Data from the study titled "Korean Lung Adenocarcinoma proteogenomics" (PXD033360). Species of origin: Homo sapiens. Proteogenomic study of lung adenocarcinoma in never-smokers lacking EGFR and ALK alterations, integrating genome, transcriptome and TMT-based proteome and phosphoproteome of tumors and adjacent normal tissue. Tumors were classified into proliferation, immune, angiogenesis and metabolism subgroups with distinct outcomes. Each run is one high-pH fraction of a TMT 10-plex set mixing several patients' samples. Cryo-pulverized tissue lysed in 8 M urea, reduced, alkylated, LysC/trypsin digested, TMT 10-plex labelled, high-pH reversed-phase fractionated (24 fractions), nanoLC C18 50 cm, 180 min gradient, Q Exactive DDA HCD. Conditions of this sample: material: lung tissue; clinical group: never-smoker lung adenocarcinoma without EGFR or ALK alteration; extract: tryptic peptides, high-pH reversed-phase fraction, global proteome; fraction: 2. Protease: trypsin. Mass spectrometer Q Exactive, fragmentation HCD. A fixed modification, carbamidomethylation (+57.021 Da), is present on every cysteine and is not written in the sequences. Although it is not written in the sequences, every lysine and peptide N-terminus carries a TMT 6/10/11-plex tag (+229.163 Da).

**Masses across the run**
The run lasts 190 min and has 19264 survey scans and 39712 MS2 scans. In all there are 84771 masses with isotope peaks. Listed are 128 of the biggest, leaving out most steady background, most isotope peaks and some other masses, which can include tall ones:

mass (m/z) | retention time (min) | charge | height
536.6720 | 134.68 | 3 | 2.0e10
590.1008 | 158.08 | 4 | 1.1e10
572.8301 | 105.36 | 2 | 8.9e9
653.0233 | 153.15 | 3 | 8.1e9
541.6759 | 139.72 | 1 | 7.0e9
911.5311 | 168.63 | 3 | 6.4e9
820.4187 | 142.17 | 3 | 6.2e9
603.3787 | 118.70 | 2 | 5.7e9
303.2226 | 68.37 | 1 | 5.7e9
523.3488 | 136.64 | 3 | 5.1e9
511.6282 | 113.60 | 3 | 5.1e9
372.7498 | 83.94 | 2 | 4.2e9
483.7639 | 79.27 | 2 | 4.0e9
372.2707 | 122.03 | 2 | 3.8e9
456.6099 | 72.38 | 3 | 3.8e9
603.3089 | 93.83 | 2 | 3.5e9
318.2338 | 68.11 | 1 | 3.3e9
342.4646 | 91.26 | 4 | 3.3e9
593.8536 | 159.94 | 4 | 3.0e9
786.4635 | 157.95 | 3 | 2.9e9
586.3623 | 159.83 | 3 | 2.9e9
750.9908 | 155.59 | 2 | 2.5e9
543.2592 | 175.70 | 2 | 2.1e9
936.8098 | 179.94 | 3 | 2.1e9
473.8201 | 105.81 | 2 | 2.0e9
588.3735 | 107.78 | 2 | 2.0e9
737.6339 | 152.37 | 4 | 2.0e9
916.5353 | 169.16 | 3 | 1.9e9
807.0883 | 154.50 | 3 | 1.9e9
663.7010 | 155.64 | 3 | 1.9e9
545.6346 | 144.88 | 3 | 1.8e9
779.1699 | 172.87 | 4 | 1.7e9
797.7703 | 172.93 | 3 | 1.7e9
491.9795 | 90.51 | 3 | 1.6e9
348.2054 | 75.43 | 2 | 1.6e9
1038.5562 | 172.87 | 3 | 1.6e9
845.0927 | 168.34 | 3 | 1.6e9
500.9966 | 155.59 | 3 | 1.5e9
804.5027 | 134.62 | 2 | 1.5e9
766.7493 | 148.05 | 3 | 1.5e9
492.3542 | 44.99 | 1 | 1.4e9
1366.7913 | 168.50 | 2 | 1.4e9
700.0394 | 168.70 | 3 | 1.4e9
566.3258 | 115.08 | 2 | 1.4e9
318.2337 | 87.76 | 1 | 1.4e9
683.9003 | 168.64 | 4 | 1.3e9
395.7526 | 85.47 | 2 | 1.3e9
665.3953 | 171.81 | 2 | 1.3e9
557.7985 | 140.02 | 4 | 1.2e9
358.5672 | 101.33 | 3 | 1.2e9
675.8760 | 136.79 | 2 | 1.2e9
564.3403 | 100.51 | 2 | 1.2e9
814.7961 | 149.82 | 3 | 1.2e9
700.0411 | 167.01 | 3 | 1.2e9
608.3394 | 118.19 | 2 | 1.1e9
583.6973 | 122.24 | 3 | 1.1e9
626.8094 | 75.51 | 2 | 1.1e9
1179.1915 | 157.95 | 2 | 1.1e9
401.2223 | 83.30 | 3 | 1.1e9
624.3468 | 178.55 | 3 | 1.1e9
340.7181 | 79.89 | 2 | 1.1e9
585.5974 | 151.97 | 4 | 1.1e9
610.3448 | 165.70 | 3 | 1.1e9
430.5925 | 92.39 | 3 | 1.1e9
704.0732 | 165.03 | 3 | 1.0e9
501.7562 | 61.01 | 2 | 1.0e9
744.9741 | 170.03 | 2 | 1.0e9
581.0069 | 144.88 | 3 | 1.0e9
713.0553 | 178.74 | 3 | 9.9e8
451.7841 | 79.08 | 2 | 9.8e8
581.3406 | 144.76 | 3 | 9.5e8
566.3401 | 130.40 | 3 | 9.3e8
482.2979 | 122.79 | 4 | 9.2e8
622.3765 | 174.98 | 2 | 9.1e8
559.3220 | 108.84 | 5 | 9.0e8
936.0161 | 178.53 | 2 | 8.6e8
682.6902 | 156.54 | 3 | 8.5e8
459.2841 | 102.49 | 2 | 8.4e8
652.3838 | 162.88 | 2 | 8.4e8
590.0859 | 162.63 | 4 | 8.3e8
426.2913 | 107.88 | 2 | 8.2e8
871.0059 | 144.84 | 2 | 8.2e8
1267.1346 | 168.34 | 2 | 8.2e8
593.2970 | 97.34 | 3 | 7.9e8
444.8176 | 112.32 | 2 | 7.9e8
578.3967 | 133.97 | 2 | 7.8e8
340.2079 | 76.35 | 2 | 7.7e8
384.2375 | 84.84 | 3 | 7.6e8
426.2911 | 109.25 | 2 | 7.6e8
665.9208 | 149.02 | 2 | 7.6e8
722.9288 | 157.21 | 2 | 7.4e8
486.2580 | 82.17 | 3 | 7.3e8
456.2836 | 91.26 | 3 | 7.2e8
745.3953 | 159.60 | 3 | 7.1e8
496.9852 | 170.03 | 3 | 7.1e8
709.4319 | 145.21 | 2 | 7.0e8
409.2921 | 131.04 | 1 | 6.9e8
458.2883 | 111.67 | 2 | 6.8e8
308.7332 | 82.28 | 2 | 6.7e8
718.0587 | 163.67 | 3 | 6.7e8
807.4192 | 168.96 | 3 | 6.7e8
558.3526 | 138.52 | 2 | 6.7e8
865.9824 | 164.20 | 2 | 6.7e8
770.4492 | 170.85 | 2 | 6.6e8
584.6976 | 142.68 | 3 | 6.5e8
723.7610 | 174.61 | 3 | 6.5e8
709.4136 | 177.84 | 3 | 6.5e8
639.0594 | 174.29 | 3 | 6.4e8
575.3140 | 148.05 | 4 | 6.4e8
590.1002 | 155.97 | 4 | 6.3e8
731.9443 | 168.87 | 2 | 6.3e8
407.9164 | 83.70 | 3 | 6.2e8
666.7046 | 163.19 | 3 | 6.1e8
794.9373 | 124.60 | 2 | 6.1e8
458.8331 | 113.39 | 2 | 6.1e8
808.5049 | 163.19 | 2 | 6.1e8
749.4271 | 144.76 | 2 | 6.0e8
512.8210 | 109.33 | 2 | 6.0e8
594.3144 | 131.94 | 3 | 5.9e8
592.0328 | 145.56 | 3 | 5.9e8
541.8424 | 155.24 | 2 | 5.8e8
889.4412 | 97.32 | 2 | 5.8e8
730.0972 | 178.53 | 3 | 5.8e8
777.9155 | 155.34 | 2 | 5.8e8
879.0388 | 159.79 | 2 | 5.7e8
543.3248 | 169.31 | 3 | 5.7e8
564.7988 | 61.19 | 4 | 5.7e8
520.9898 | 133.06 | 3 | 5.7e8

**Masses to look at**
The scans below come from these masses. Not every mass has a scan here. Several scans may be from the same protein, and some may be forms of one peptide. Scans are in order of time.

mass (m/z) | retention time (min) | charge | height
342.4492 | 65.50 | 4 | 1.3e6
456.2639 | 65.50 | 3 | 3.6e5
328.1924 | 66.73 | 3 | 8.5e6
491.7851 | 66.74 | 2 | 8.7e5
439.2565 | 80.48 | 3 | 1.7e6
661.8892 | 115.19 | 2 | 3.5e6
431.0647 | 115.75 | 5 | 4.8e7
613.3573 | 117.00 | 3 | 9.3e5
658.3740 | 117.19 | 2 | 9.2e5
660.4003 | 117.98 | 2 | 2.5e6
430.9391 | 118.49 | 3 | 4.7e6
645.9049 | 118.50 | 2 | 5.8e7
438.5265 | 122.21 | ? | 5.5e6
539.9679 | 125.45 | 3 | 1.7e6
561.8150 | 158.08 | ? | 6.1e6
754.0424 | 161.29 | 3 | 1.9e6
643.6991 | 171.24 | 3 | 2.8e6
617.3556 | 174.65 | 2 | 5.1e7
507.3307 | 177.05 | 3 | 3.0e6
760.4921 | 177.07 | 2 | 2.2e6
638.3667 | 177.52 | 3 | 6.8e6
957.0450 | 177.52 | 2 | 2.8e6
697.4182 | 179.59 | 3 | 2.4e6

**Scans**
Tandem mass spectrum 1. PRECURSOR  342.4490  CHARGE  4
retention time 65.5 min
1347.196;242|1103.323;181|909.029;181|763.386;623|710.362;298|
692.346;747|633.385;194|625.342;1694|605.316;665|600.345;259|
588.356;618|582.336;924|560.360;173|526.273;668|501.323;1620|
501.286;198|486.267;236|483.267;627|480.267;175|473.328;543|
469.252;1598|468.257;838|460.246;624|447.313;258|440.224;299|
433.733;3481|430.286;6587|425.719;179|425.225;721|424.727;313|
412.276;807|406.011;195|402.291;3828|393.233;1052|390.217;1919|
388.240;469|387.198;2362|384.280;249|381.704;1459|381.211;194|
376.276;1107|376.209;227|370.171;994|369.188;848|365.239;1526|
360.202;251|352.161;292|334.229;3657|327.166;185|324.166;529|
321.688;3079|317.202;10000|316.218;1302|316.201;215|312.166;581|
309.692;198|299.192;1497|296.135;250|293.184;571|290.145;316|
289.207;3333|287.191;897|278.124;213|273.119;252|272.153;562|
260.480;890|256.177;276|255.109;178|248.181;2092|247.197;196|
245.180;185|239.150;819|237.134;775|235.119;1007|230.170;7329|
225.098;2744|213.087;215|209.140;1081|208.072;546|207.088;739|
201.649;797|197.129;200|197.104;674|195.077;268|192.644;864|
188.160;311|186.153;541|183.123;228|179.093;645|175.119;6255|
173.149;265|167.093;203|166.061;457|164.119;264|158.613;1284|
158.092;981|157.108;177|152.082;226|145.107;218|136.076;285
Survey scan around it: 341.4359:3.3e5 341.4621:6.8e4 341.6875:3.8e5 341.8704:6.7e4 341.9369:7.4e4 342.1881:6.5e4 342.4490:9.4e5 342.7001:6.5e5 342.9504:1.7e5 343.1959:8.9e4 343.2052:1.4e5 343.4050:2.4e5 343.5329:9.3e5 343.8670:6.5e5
Possible sequences: {"SIASHVRPDR": 0.99}
Source protein: ATP-dependent RNA helicase DDX42 (DDX42, Q86XP3)
Peak labels:
317.202,b1
230.170,tag ion
430.286,b2
175.119,y1
402.291,a2
433.733,y7++
289.207,a1
321.688,y5++
225.098,internal SH
387.198,y3
390.217,y6++
625.342,y5-NH3
501.323,b3
469.252,y8++
381.704,y6-NH3++
209.140,internal HV-CO
393.233,internal HVR
370.171,y3-NH3
158.092,y1-NH3
260.480,y6+++
369.188,y3-H2O
468.257,internal VRPD
412.276,b2-H2O
237.134,internal HV
207.088,internal SH-H2O
197.104,internal SH-CO
526.273,y4-NH3
460.246,y8-H2O++
588.356,b4
272.153,y4++
473.328,a3
324.166,internal SHV
290.145,y2
424.727,y7-H2O++
256.177,internal VR
273.119,y2-NH3
296.135,internal ASH
213.087,internal PD
278.124,internal ASH-H2O
381.211,y6-H2O++
157.108,y1-H2O
480.267,internal SHVR
560.360,a4

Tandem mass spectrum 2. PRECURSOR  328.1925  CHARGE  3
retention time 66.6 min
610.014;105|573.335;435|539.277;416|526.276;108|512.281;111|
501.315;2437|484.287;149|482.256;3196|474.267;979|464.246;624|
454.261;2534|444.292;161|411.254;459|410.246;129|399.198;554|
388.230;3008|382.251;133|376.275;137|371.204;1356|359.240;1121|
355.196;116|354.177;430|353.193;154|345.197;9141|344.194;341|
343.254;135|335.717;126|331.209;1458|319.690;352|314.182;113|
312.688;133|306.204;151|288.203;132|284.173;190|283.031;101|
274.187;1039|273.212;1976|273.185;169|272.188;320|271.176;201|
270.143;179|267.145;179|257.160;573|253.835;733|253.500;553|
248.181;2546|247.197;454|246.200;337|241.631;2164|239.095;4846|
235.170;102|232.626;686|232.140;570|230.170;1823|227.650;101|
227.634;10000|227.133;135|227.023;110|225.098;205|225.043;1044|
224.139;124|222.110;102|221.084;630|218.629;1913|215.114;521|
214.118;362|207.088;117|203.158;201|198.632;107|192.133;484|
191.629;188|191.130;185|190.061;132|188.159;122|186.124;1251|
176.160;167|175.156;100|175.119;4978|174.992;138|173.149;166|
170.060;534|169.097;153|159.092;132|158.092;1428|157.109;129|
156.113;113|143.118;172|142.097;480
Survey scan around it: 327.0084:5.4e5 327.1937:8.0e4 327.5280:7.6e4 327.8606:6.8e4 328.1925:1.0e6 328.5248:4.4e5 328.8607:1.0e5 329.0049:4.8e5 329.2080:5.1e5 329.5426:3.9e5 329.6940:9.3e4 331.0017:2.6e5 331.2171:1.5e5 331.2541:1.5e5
Possible sequences: {"DHGLVGR": 0.99}
Source protein: Interferon regulatory factor 2-binding protein 1 (IRF2BP1, Q8IU81)
Peak labels:
345.197,b1
175.119,y1
482.256,b2
454.261,a2
501.315,y5
241.631,b2++
230.170,tag ion
331.209,y3
158.092,y1-NH3
232.626,b2-H2O++
464.246,b2-H2O
232.140,y2
215.114,y2-NH3
539.277,b3
319.690,y6++
270.143,b3++
444.292,y4
484.287,y5-NH3
157.109,y1-H2O
314.182,y3-NH3

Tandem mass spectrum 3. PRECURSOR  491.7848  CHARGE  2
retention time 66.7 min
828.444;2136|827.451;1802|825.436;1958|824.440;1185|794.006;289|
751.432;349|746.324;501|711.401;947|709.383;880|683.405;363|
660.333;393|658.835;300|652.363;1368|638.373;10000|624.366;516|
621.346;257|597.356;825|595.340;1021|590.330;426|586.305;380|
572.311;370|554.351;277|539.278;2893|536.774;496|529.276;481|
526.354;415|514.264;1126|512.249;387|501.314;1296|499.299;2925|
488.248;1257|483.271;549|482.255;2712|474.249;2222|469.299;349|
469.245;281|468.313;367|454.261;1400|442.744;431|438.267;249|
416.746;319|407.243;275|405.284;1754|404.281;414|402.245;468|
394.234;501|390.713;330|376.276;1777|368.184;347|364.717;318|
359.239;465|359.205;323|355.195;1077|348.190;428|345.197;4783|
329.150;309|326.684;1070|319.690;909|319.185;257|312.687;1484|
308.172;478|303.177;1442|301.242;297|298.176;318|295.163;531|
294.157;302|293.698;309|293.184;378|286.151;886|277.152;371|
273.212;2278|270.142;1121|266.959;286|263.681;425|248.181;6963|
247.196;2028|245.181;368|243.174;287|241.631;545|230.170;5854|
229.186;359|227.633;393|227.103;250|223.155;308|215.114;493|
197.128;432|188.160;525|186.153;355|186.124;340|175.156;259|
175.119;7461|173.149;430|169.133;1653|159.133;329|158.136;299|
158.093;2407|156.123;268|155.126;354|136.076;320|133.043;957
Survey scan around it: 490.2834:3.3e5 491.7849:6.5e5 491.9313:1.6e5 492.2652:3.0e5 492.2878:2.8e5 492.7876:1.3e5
The same neutral mass as scan 2, at another charge and at about the same time. Shared peaks include scan 2's b1, b2, b3, y1, y5 and y6++.
Possible sequences: {"DHGLVGR": 0.95}
Source protein: Interferon regulatory factor 2-binding protein 1 (IRF2BP1, Q8IU81)
Peak labels:
638.373,y6
175.119,y1
230.170,tag ion
345.197,b1
539.278,b3
482.255,b2
158.093,y1-NH3
454.261,a2
652.363,b4
501.314,y5
326.684,b4++
319.690,y6++
483.271,precursor-NH3++
624.366,a4
215.114,y2-NH3
308.172,internal HGL
751.432,b5
407.243,internal HGLV
621.346,y6-NH3

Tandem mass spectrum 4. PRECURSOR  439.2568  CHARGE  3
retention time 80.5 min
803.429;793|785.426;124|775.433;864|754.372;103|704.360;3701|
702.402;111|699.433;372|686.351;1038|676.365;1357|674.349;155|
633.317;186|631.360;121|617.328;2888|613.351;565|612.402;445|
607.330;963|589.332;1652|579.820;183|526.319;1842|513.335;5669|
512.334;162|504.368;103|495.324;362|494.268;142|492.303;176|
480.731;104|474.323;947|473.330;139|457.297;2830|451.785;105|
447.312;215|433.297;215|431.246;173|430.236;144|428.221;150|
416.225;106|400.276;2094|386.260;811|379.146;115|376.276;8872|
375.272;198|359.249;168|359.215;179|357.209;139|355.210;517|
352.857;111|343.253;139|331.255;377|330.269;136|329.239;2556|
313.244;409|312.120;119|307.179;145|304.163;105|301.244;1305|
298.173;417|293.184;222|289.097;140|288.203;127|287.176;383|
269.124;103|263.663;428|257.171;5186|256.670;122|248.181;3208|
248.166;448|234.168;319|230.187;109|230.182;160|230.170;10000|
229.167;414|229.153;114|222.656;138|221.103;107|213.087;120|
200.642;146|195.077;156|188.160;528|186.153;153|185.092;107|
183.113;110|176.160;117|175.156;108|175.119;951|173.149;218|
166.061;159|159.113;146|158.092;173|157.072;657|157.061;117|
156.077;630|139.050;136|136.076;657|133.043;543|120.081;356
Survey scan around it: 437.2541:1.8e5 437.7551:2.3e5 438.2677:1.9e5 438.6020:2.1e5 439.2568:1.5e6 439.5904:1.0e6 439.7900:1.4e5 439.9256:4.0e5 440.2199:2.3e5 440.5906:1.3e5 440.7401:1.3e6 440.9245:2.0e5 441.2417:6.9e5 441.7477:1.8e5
Possible sequences: {"VAGCSVHK": 0.99}
Source protein: RNA-binding protein Raly (RALY, Q9UKM9)
Peak labels:
230.170,tag ion
376.276,y1
513.335,y2
257.171,y2++
704.360,b5
617.328,b4
457.297,b3
329.239,b1
400.276,b2
589.332,a4
676.365,a5
301.244,a1
686.351,b5-H2O
775.433,a6
803.429,b6
133.043,immonium C(cam)
612.402,y3
699.433,y4
495.324,y2-H2O
359.249,y1-NH3
430.236,y5++
494.268,y7++
289.097,internal AGC

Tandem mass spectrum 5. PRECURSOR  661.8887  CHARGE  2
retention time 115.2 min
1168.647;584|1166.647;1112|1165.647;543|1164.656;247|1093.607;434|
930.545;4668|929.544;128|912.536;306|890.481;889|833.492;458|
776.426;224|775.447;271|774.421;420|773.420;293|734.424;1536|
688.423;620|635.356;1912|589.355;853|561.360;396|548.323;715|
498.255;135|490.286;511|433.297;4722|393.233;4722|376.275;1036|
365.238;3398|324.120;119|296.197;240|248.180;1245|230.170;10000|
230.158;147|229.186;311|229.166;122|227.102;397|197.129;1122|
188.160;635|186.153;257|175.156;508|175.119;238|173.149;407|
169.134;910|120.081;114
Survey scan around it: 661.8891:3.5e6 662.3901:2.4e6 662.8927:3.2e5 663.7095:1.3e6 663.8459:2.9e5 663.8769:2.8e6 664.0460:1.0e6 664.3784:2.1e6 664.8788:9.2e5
Possible sequences: {"YPVVSDGK": 0.99}
Source protein: Procollagen-lysine,2-oxoglutarate 5-dioxygenase 1 (PLOD1, Q02809)
Peak labels:
230.170,tag ion
393.233,b1
433.297,y2
930.545,y7
365.238,a1
635.356,y4
734.424,y5
197.129,internal PV
376.275,y1
169.134,internal PV-CO
890.481,b6
589.355,b3
548.323,y3
688.423,b4
490.286,b2
833.492,y6
561.360,a3
912.536,y7-H2O
775.447,b5
296.197,internal PVV
498.255,internal PVVSD

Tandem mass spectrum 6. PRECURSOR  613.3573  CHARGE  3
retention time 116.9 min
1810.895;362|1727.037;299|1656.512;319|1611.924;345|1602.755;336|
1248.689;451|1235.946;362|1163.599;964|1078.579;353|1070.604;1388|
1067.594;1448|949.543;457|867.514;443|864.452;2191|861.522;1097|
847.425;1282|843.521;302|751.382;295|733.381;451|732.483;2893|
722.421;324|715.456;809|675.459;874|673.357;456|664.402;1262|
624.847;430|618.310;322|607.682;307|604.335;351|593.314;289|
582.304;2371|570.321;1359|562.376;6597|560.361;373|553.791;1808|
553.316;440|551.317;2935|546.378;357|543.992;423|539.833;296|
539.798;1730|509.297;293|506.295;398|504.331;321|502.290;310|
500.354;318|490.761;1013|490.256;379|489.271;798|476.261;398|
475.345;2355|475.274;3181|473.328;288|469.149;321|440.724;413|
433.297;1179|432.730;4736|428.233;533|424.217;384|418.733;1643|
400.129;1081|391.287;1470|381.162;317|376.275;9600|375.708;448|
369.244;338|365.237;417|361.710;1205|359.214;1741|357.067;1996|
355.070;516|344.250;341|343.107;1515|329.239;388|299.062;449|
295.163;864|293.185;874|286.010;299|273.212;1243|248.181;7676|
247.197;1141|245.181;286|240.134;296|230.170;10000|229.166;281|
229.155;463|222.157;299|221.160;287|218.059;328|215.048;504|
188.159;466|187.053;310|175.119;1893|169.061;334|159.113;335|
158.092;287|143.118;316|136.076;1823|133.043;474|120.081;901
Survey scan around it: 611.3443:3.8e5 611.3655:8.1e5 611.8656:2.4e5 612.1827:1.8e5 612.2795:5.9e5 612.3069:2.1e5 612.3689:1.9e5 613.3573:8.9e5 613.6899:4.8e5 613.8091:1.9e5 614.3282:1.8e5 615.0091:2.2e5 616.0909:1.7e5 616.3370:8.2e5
Possible sequences: {"RSNYNLEGISVK": 0.99}
Source protein: Echinoderm microtubule-associated protein-like 3 (EML3, Q32P44)
Peak labels:
230.170,tag ion
376.275,y1
562.376,y3
432.730,b5++
732.483,y5
582.304,b8++
475.345,y2
864.452,b5
136.076,immonium Y
553.791,b7++
570.321,b3-NH3
847.425,b5-NH3
861.522,y6
1163.599,b8
675.459,y4
715.456,y5-NH3
489.271,b6++
673.357,b10-H2O++
733.381,b4-NH3
375.708,b4++
424.217,b5-NH3++
607.682,precursor-NH3+++

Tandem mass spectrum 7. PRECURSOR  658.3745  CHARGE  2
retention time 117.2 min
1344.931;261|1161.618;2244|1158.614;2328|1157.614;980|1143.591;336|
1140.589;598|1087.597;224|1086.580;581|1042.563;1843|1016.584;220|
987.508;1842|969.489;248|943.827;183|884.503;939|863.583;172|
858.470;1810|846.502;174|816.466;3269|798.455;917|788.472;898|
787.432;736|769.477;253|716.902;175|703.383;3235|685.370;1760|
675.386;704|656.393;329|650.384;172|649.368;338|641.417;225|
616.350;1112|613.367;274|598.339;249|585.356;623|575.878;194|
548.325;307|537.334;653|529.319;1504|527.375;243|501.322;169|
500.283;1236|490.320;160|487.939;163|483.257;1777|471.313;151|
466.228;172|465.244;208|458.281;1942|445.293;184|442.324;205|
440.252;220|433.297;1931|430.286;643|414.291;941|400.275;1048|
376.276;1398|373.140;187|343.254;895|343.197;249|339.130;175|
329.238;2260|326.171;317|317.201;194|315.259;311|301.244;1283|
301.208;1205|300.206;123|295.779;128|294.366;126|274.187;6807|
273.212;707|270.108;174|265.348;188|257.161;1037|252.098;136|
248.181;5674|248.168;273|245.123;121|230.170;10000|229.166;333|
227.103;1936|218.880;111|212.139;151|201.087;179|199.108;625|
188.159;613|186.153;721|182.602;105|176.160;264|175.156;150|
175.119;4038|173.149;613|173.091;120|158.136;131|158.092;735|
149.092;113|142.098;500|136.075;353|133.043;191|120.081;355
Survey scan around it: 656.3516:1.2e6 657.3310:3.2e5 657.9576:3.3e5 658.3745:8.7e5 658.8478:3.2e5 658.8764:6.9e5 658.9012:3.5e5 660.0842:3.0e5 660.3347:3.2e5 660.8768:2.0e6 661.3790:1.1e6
Possible sequences: {"VEASSLPEVR": 0.99}
Source protein: La-related protein 7 (LARP7, Q4G0J3)
Peak labels:
230.170,tag ion
274.187,y2
175.119,y1
816.466,b6
703.383,b5
329.238,b1
458.281,b2
227.103,internal PE
1042.563,b8
987.508,y9
858.470,y8
483.257,y4-NH3
685.370,b5-H2O
529.319,b3
301.244,a1
500.283,y4
616.350,b4
257.161,y2-NH3
798.455,b6-H2O
788.472,a6
787.432,y7
158.092,y1-NH3
675.386,a5
430.286,a2
199.108,internal PE-CO
649.368,precursor-H2O++
326.171,internal PEV
613.367,y5
598.339,b4-H2O
201.087,internal EA
501.322,a3
173.091,internal EA-CO

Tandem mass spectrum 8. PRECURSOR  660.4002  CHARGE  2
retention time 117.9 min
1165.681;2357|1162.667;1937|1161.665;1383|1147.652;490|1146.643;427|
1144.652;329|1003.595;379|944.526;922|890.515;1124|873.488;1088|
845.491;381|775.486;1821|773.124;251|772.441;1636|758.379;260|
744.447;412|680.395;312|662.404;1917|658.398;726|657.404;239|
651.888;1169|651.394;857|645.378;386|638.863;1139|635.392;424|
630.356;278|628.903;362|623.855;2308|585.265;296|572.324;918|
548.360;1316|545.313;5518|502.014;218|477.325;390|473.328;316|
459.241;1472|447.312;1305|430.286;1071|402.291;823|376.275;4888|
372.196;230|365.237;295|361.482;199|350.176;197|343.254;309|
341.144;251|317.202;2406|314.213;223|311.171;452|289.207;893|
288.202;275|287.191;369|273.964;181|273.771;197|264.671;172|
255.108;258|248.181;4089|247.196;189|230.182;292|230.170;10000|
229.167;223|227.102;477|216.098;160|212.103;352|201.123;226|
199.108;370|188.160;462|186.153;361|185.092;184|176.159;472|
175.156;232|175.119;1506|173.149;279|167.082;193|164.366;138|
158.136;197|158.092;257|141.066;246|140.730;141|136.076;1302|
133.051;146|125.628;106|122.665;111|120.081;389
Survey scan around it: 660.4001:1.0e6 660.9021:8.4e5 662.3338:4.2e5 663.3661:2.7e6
Possible sequences: {"SLDINTAK": 0.99}
Source protein: DCN1-like protein 4 (DCUN1D4, Q92564)
Peak labels:
230.170,tag ion
545.313,b3
376.275,y1
317.202,b1
662.404,y4
775.486,y5
772.441,b5
548.360,y3
447.312,y2
651.888,precursor-NH3++
890.515,y6
873.488,b6
430.286,b2
944.526,b7
289.207,a1
651.394,precursor-H2O++
402.291,a2
658.398,b4
744.447,a5
645.378,y4-NH3
845.491,a6
1003.595,y7
216.098,internal NT

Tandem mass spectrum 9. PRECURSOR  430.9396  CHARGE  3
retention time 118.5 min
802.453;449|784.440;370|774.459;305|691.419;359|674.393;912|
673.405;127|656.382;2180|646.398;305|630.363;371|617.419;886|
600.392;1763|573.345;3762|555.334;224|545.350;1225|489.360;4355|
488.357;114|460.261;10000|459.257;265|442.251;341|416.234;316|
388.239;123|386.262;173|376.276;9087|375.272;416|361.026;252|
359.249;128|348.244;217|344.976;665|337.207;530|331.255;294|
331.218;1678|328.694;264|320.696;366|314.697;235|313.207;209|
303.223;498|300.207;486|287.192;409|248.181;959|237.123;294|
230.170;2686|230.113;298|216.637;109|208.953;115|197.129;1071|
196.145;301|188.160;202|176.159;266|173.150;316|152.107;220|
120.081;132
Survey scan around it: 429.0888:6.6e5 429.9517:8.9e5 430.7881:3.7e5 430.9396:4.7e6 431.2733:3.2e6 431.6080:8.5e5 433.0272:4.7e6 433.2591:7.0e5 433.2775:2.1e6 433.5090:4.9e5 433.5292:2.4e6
Possible sequences: {"TELTQIK": 0.99}
Source protein: RNA-binding protein Raly (RALY, Q9UKM9)
Peak labels:
460.261,b2
376.276,y1
489.360,y2
573.345,b3
230.170,tag ion
656.382,b4-H2O
600.392,y3-NH3
331.218,b1
545.350,a3
674.393,b4
617.419,y3
303.223,a1
802.453,b5
784.440,b5-H2O
442.251,b2-H2O
774.459,a5
646.398,a4
230.113,internal TQ
555.334,b3-H2O
359.249,y1-NH3

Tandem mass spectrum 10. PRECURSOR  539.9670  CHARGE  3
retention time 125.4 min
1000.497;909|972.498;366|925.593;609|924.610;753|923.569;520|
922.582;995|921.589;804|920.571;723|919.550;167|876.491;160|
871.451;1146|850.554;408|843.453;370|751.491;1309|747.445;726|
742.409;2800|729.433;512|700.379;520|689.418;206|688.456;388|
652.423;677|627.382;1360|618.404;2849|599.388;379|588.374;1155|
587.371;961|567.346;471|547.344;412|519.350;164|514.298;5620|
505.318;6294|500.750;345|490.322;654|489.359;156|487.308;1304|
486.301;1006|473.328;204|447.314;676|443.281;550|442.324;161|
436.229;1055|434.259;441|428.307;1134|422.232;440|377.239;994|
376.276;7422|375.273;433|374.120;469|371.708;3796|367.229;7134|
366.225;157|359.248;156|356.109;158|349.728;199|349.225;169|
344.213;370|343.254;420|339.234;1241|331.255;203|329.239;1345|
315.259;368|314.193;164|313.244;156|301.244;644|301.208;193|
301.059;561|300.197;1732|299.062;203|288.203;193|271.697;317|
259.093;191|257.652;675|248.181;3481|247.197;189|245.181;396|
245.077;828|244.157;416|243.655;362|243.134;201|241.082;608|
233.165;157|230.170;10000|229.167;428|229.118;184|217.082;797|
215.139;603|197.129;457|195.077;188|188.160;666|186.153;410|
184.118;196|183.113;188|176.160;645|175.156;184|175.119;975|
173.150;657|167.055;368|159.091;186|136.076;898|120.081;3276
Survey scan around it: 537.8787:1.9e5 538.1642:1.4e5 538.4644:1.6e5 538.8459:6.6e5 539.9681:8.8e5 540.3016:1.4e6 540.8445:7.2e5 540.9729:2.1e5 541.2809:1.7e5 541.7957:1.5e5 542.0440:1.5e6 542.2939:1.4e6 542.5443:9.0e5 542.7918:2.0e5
Possible sequences: {"HFIDEELEK": 0.99}
Source protein: Histone-lysine N-methyltransferase SETDB1 (SETDB1, Q15047)
Peak labels:
230.170,tag ion
376.276,y1
367.229,b1
505.318,y2
514.298,b2
371.708,b4++
120.081,immonium F
618.404,y3
742.409,b4
627.382,b3
487.308,y2-H2O
339.234,a1
871.451,b5
436.229,b5++
486.301,a2
1000.497,b6
245.077,internal DE
217.082,internal DE-CO
747.445,y4
257.652,b2++
241.082,internal EE-H2O
215.139,internal EL-CO
729.433,y4-H2O
374.120,internal DEE
244.157,y2-H2O++
599.388,a3
843.453,a5
972.498,a6
500.750,b6++
243.134,internal EL
184.118,b1++
259.093,internal EE
229.118,internal ID
314.193,b3++
876.491,y5
356.109,internal DEE-H2O
359.248,y1-NH3

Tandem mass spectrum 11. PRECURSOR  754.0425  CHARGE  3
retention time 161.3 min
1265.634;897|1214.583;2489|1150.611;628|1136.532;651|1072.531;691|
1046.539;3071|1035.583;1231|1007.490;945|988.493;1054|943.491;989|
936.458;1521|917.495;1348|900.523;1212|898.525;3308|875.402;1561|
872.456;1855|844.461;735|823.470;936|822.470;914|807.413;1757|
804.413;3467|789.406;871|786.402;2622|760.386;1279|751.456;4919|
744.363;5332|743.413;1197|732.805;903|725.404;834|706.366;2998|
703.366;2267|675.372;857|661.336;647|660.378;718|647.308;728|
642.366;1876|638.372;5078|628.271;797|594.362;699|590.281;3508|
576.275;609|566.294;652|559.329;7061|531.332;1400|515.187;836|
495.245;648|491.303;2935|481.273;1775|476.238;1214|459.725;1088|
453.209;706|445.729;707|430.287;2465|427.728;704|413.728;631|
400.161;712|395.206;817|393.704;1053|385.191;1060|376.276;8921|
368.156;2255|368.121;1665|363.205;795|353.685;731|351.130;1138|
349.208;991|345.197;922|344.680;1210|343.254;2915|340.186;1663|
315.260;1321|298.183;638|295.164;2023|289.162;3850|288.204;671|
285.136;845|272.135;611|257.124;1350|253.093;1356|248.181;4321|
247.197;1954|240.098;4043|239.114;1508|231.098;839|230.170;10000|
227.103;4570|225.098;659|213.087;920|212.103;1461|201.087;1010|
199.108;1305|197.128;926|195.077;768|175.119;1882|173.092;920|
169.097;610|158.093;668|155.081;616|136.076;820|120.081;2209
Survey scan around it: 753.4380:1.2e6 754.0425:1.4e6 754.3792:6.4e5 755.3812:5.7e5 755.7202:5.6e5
Possible sequences: {"DMNLTLEPEIMPAATDNR": 0.99}
Source protein: Aminoacylase-1 (ACY1, Q03154)
Peak labels:
230.170,tag ion
744.363,y7
289.162,y2
590.281,b3
804.413,b5
1046.539,b7
786.402,b5-H2O
1214.583,y11
703.366,b4
175.119,y1
340.186,internal LEP
875.402,y8
917.495,b6
476.238,b2
988.493,y9
345.197,b1
675.372,a4
647.308,y6
158.093,y1-NH3
272.135,y2-NH3
576.275,y5

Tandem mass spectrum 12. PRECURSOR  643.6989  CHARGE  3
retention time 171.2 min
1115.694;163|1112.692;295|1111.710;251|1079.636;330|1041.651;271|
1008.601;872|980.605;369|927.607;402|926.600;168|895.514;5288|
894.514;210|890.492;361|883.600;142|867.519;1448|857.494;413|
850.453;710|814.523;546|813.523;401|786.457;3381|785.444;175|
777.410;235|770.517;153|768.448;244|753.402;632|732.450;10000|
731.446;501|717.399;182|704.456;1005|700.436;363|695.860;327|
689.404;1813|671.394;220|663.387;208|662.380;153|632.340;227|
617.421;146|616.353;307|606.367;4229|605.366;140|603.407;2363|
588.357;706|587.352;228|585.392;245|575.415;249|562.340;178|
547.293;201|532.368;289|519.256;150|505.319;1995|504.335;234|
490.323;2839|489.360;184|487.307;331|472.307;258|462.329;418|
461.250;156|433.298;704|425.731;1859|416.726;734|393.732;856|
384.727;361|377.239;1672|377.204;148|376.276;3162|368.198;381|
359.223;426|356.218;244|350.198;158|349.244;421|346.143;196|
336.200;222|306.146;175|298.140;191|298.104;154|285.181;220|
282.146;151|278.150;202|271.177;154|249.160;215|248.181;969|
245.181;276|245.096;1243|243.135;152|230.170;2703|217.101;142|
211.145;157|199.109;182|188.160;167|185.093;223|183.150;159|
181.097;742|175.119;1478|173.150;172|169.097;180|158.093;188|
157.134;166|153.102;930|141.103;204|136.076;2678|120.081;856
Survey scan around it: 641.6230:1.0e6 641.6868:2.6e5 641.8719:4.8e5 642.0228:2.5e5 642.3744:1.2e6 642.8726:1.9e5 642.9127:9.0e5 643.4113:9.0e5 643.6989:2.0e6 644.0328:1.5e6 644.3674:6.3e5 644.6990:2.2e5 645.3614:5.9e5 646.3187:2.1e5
Possible sequences: {"FLLEYIAPM[+15.9949]TEK": 0.99}
Source protein: Procollagen-lysine,2-oxoglutarate 5-dioxygenase 1 (PLOD1, Q02809)
Peak labels:
732.450,b4
895.514,b5
606.367,y3
786.457,y5-CH4SO
376.276,y1
490.323,b2
230.170,tag ion
136.076,immonium Y
603.407,b3
505.319,y2
425.731,y5++
689.404,y4-CH4SO
377.239,b1
867.519,a5
245.096,internal PM[+15.9949]
704.456,a4
1008.601,b6
120.081,immonium F
393.732,y5-CH4SO++
416.726,y5-H2O++
850.453,y5
588.357,y3-H2O
753.402,y4
349.244,a1
462.329,a2
857.494,y6-CH4SO
368.198,y4-H2O++
980.605,a6
487.307,y2-H2O
1079.636,b7
575.415,a3
585.392,b3-H2O
356.218,internal LLE
141.103,internal AP-CO
346.143,internal PM[+15.9949]T
169.097,internal AP
461.250,y6++
243.135,internal LE
377.204,y4++
217.101,internal PM[+15.9949]-CO

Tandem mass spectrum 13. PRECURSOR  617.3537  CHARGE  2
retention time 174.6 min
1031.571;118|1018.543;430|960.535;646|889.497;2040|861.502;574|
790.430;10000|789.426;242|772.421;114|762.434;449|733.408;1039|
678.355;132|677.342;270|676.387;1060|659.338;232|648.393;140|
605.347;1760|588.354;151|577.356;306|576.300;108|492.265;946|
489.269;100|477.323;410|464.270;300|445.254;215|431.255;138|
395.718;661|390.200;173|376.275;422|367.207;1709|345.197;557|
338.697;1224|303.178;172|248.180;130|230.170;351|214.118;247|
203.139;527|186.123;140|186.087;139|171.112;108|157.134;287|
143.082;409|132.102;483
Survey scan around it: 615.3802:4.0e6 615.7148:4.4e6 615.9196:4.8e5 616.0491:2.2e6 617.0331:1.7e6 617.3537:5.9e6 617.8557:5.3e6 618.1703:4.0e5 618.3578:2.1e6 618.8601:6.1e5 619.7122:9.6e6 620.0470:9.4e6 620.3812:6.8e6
Possible sequences: {"DFLAGGVAAAI": 0.99}
Source protein: ADP/ATP translocase 2 (SLC25A5, P05141)
Peak labels:
790.430,b6
889.497,b7
605.347,b3
676.387,b4
733.408,b5
492.265,b2
960.535,b8
861.502,a7
345.197,b1
203.139,y2
132.102,y1
762.434,a6
143.082,internal AA
230.170,tag ion
577.356,a3
464.270,a2
214.118,internal GGV
648.393,a4
186.087,internal AGG
1031.571,b9
772.421,b6-H2O
171.112,internal VA

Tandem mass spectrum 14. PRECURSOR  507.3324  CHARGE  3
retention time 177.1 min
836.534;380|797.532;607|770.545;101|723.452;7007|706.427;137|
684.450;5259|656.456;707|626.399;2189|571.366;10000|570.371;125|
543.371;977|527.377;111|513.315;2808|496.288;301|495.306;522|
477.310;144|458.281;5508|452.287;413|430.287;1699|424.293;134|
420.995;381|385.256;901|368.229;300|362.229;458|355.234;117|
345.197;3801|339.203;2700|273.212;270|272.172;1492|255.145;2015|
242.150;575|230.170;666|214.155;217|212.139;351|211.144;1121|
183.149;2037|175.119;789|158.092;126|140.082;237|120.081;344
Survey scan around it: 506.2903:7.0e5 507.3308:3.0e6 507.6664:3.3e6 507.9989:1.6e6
Possible sequences: {"DILLLPLQLPR": 0.99}
Source protein: Ras and Rab interactor 1 (RIN1, Q13671)
Peak labels:
571.366,b3
723.452,y6
458.281,b2
684.450,b4
345.197,b1
513.315,y4
339.203,internal PLQ
626.399,y5
183.149,internal LP-CO
255.145,y2-NH3
430.287,a2
272.172,y2
211.144,internal LP
543.371,a3
385.256,y3
175.119,y1
656.456,a4
230.170,tag ion
797.532,b5
242.150,internal LQ
495.306,y4-H2O
362.229,y6++
452.287,internal LPLQ
836.534,y7
496.288,y4-NH3
368.229,y3-NH3
214.155,internal LQ-CO
706.427,y6-NH3
158.092,y1-NH3
355.234,internal LQL

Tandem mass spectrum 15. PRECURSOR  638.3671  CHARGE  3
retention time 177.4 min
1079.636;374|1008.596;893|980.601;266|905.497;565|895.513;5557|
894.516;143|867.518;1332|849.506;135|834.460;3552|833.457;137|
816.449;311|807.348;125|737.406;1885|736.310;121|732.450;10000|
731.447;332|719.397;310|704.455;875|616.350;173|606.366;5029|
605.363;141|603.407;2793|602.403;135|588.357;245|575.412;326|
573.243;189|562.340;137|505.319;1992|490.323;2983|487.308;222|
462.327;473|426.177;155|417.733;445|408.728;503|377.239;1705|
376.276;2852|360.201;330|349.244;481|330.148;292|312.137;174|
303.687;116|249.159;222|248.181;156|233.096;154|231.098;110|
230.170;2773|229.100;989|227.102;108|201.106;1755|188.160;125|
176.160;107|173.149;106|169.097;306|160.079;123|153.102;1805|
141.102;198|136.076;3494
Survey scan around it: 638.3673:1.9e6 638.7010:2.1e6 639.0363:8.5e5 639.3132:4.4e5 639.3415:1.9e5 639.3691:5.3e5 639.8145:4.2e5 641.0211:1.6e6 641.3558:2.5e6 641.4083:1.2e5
Against scan 12, this peptide measures about 16.00 Da lighter. The peaks in common include that scan's b3, b4, b5, b6, b7, y1, y2 and y3. Moved by the same mass, divided by the ion's charge: scan 12's y4 to 737.406, y5 to 834.460, y5++ to 417.733.
Possible sequences: {"FLLEYIAPMTEK": 0.99}
Source protein: Procollagen-lysine,2-oxoglutarate 5-dioxygenase 1 (PLOD1, Q02809)
Peak labels:
732.450,b4
895.513,b5
606.366,y3
834.460,y5
136.076,immonium Y
490.323,b2
376.276,y1
603.407,b3
230.170,tag ion
505.319,y2
737.406,y4
201.106,internal PM-CO
377.239,b1
867.518,a5
229.100,internal PM
1008.596,b6
704.455,a4
905.497,y6
408.728,y5-H2O++
349.244,a1
462.327,a2
417.733,y5++
1079.636,b7
360.201,y4-H2O++
575.412,a3
816.449,y5-H2O
719.397,y4-H2O
169.097,internal AP
330.148,internal PMT
980.601,a6
588.357,y3-H2O
487.308,y2-H2O
141.102,internal AP-CO
312.137,internal PMT-H2O
233.096,internal MT
303.687,y3++
231.098,internal TE

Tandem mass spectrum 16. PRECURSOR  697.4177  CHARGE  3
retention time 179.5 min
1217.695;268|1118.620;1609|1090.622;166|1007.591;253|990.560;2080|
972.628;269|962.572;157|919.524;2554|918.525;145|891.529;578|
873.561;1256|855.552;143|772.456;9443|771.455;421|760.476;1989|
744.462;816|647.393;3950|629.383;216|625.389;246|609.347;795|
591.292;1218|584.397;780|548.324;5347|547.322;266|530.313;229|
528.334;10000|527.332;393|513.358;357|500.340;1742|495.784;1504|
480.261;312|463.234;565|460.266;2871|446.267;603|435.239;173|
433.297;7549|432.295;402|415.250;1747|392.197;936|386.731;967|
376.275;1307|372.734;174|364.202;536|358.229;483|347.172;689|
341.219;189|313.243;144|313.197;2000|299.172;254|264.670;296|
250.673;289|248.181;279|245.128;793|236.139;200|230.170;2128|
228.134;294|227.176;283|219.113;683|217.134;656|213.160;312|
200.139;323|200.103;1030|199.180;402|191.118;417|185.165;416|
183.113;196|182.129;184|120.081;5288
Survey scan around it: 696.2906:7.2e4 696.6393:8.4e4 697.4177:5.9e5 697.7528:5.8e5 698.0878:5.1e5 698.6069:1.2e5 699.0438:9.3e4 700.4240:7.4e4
Possible sequences: {"QGIPFFAQVLLVDGK": 0.99}
Source protein: Pregnancy zone protein (PZP, P20742)
Peak labels:
528.334,b3
772.456,b5
433.297,y2
548.324,y3
120.081,immonium F
647.393,y4
919.524,b6
230.170,tag ion
990.560,b7
760.476,y5
415.250,b2
500.340,a3
1118.620,b8
376.275,y1
873.561,y6
591.292,internal PFFAQ
200.103,internal AQ
392.197,internal PFF
744.462,a5
245.128,internal PF
347.172,internal FAQ
219.113,internal FA
217.134,internal PF-CO
891.529,a6
463.234,internal PFFA
358.229,b1
191.118,internal FA-CO
185.165,internal VL-CO
199.180,internal LL-CO
200.139,internal QV-CO
213.160,internal VL
228.134,internal QV
227.176,internal LL
972.628,y7
1217.695,b9
299.172,internal AQV
625.389,b4
530.313,y3-H2O
629.383,y4-H2O
341.219,internal QVL
1090.622,a8
962.572,a7
855.552,y6-H2O

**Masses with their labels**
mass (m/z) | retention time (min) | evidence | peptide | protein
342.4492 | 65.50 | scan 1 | SIASHVRPDR | DDX42
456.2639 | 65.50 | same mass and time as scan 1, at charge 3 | SIASHVRPDR | DDX42
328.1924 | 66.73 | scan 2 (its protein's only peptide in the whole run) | DHGLVGR | IRF2BP1 (rests on one peptide)
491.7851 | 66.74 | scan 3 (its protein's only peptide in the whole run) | DHGLVGR | IRF2BP1 (rests on one peptide)
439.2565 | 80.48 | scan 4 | VAGCSVHK | RALY
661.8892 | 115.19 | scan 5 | YPVVSDGK | PLOD1
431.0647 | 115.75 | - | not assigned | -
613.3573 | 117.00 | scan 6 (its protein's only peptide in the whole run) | RSNYNLEGISVK | EML3 (rests on one peptide)
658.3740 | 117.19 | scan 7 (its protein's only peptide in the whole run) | VEASSLPEVR | LARP7 (rests on one peptide)
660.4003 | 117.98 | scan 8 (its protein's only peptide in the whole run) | SLDINTAK | DCUN1D4 (rests on one peptide)
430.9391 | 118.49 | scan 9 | TELTQIK | RALY
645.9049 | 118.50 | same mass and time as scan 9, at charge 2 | TELTQIK | RALY
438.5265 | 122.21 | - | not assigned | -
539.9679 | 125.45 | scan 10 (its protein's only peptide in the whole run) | HFIDEELEK | SETDB1 (rests on one peptide)
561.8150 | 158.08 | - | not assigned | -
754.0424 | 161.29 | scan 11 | DMNLTLEPEIMPAATDNR | ACY1
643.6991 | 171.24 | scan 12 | FLLEYIAPM[+15.9949]TEK | PLOD1
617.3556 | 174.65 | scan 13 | DFLAGGVAAAI | SLC25A5
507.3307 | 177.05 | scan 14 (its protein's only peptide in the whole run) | DILLLPLQLPR | RIN1 (rests on one peptide)
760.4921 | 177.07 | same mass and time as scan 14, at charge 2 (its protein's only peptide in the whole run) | DILLLPLQLPR | RIN1 (rests on one peptide)
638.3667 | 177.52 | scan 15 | FLLEYIAPMTEK | PLOD1
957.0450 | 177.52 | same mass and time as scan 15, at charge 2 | FLLEYIAPMTEK | PLOD1
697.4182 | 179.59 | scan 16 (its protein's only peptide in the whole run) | QGIPFFAQVLLVDGK | PZP (rests on one peptide)

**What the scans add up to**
- Scans 4 and 9: 2 peptides of RNA-binding protein Raly (RALY, Q9UKM9). These scans cover residues 48-55 and 192-198 of its 306 residues.
- Scans 5, 12 and 15: 2 peptides of Procollagen-lysine,2-oxoglutarate 5-dioxygenase 1 (PLOD1, Q02809). These scans cover residues 142-149 and 615-626 of its 727 residues.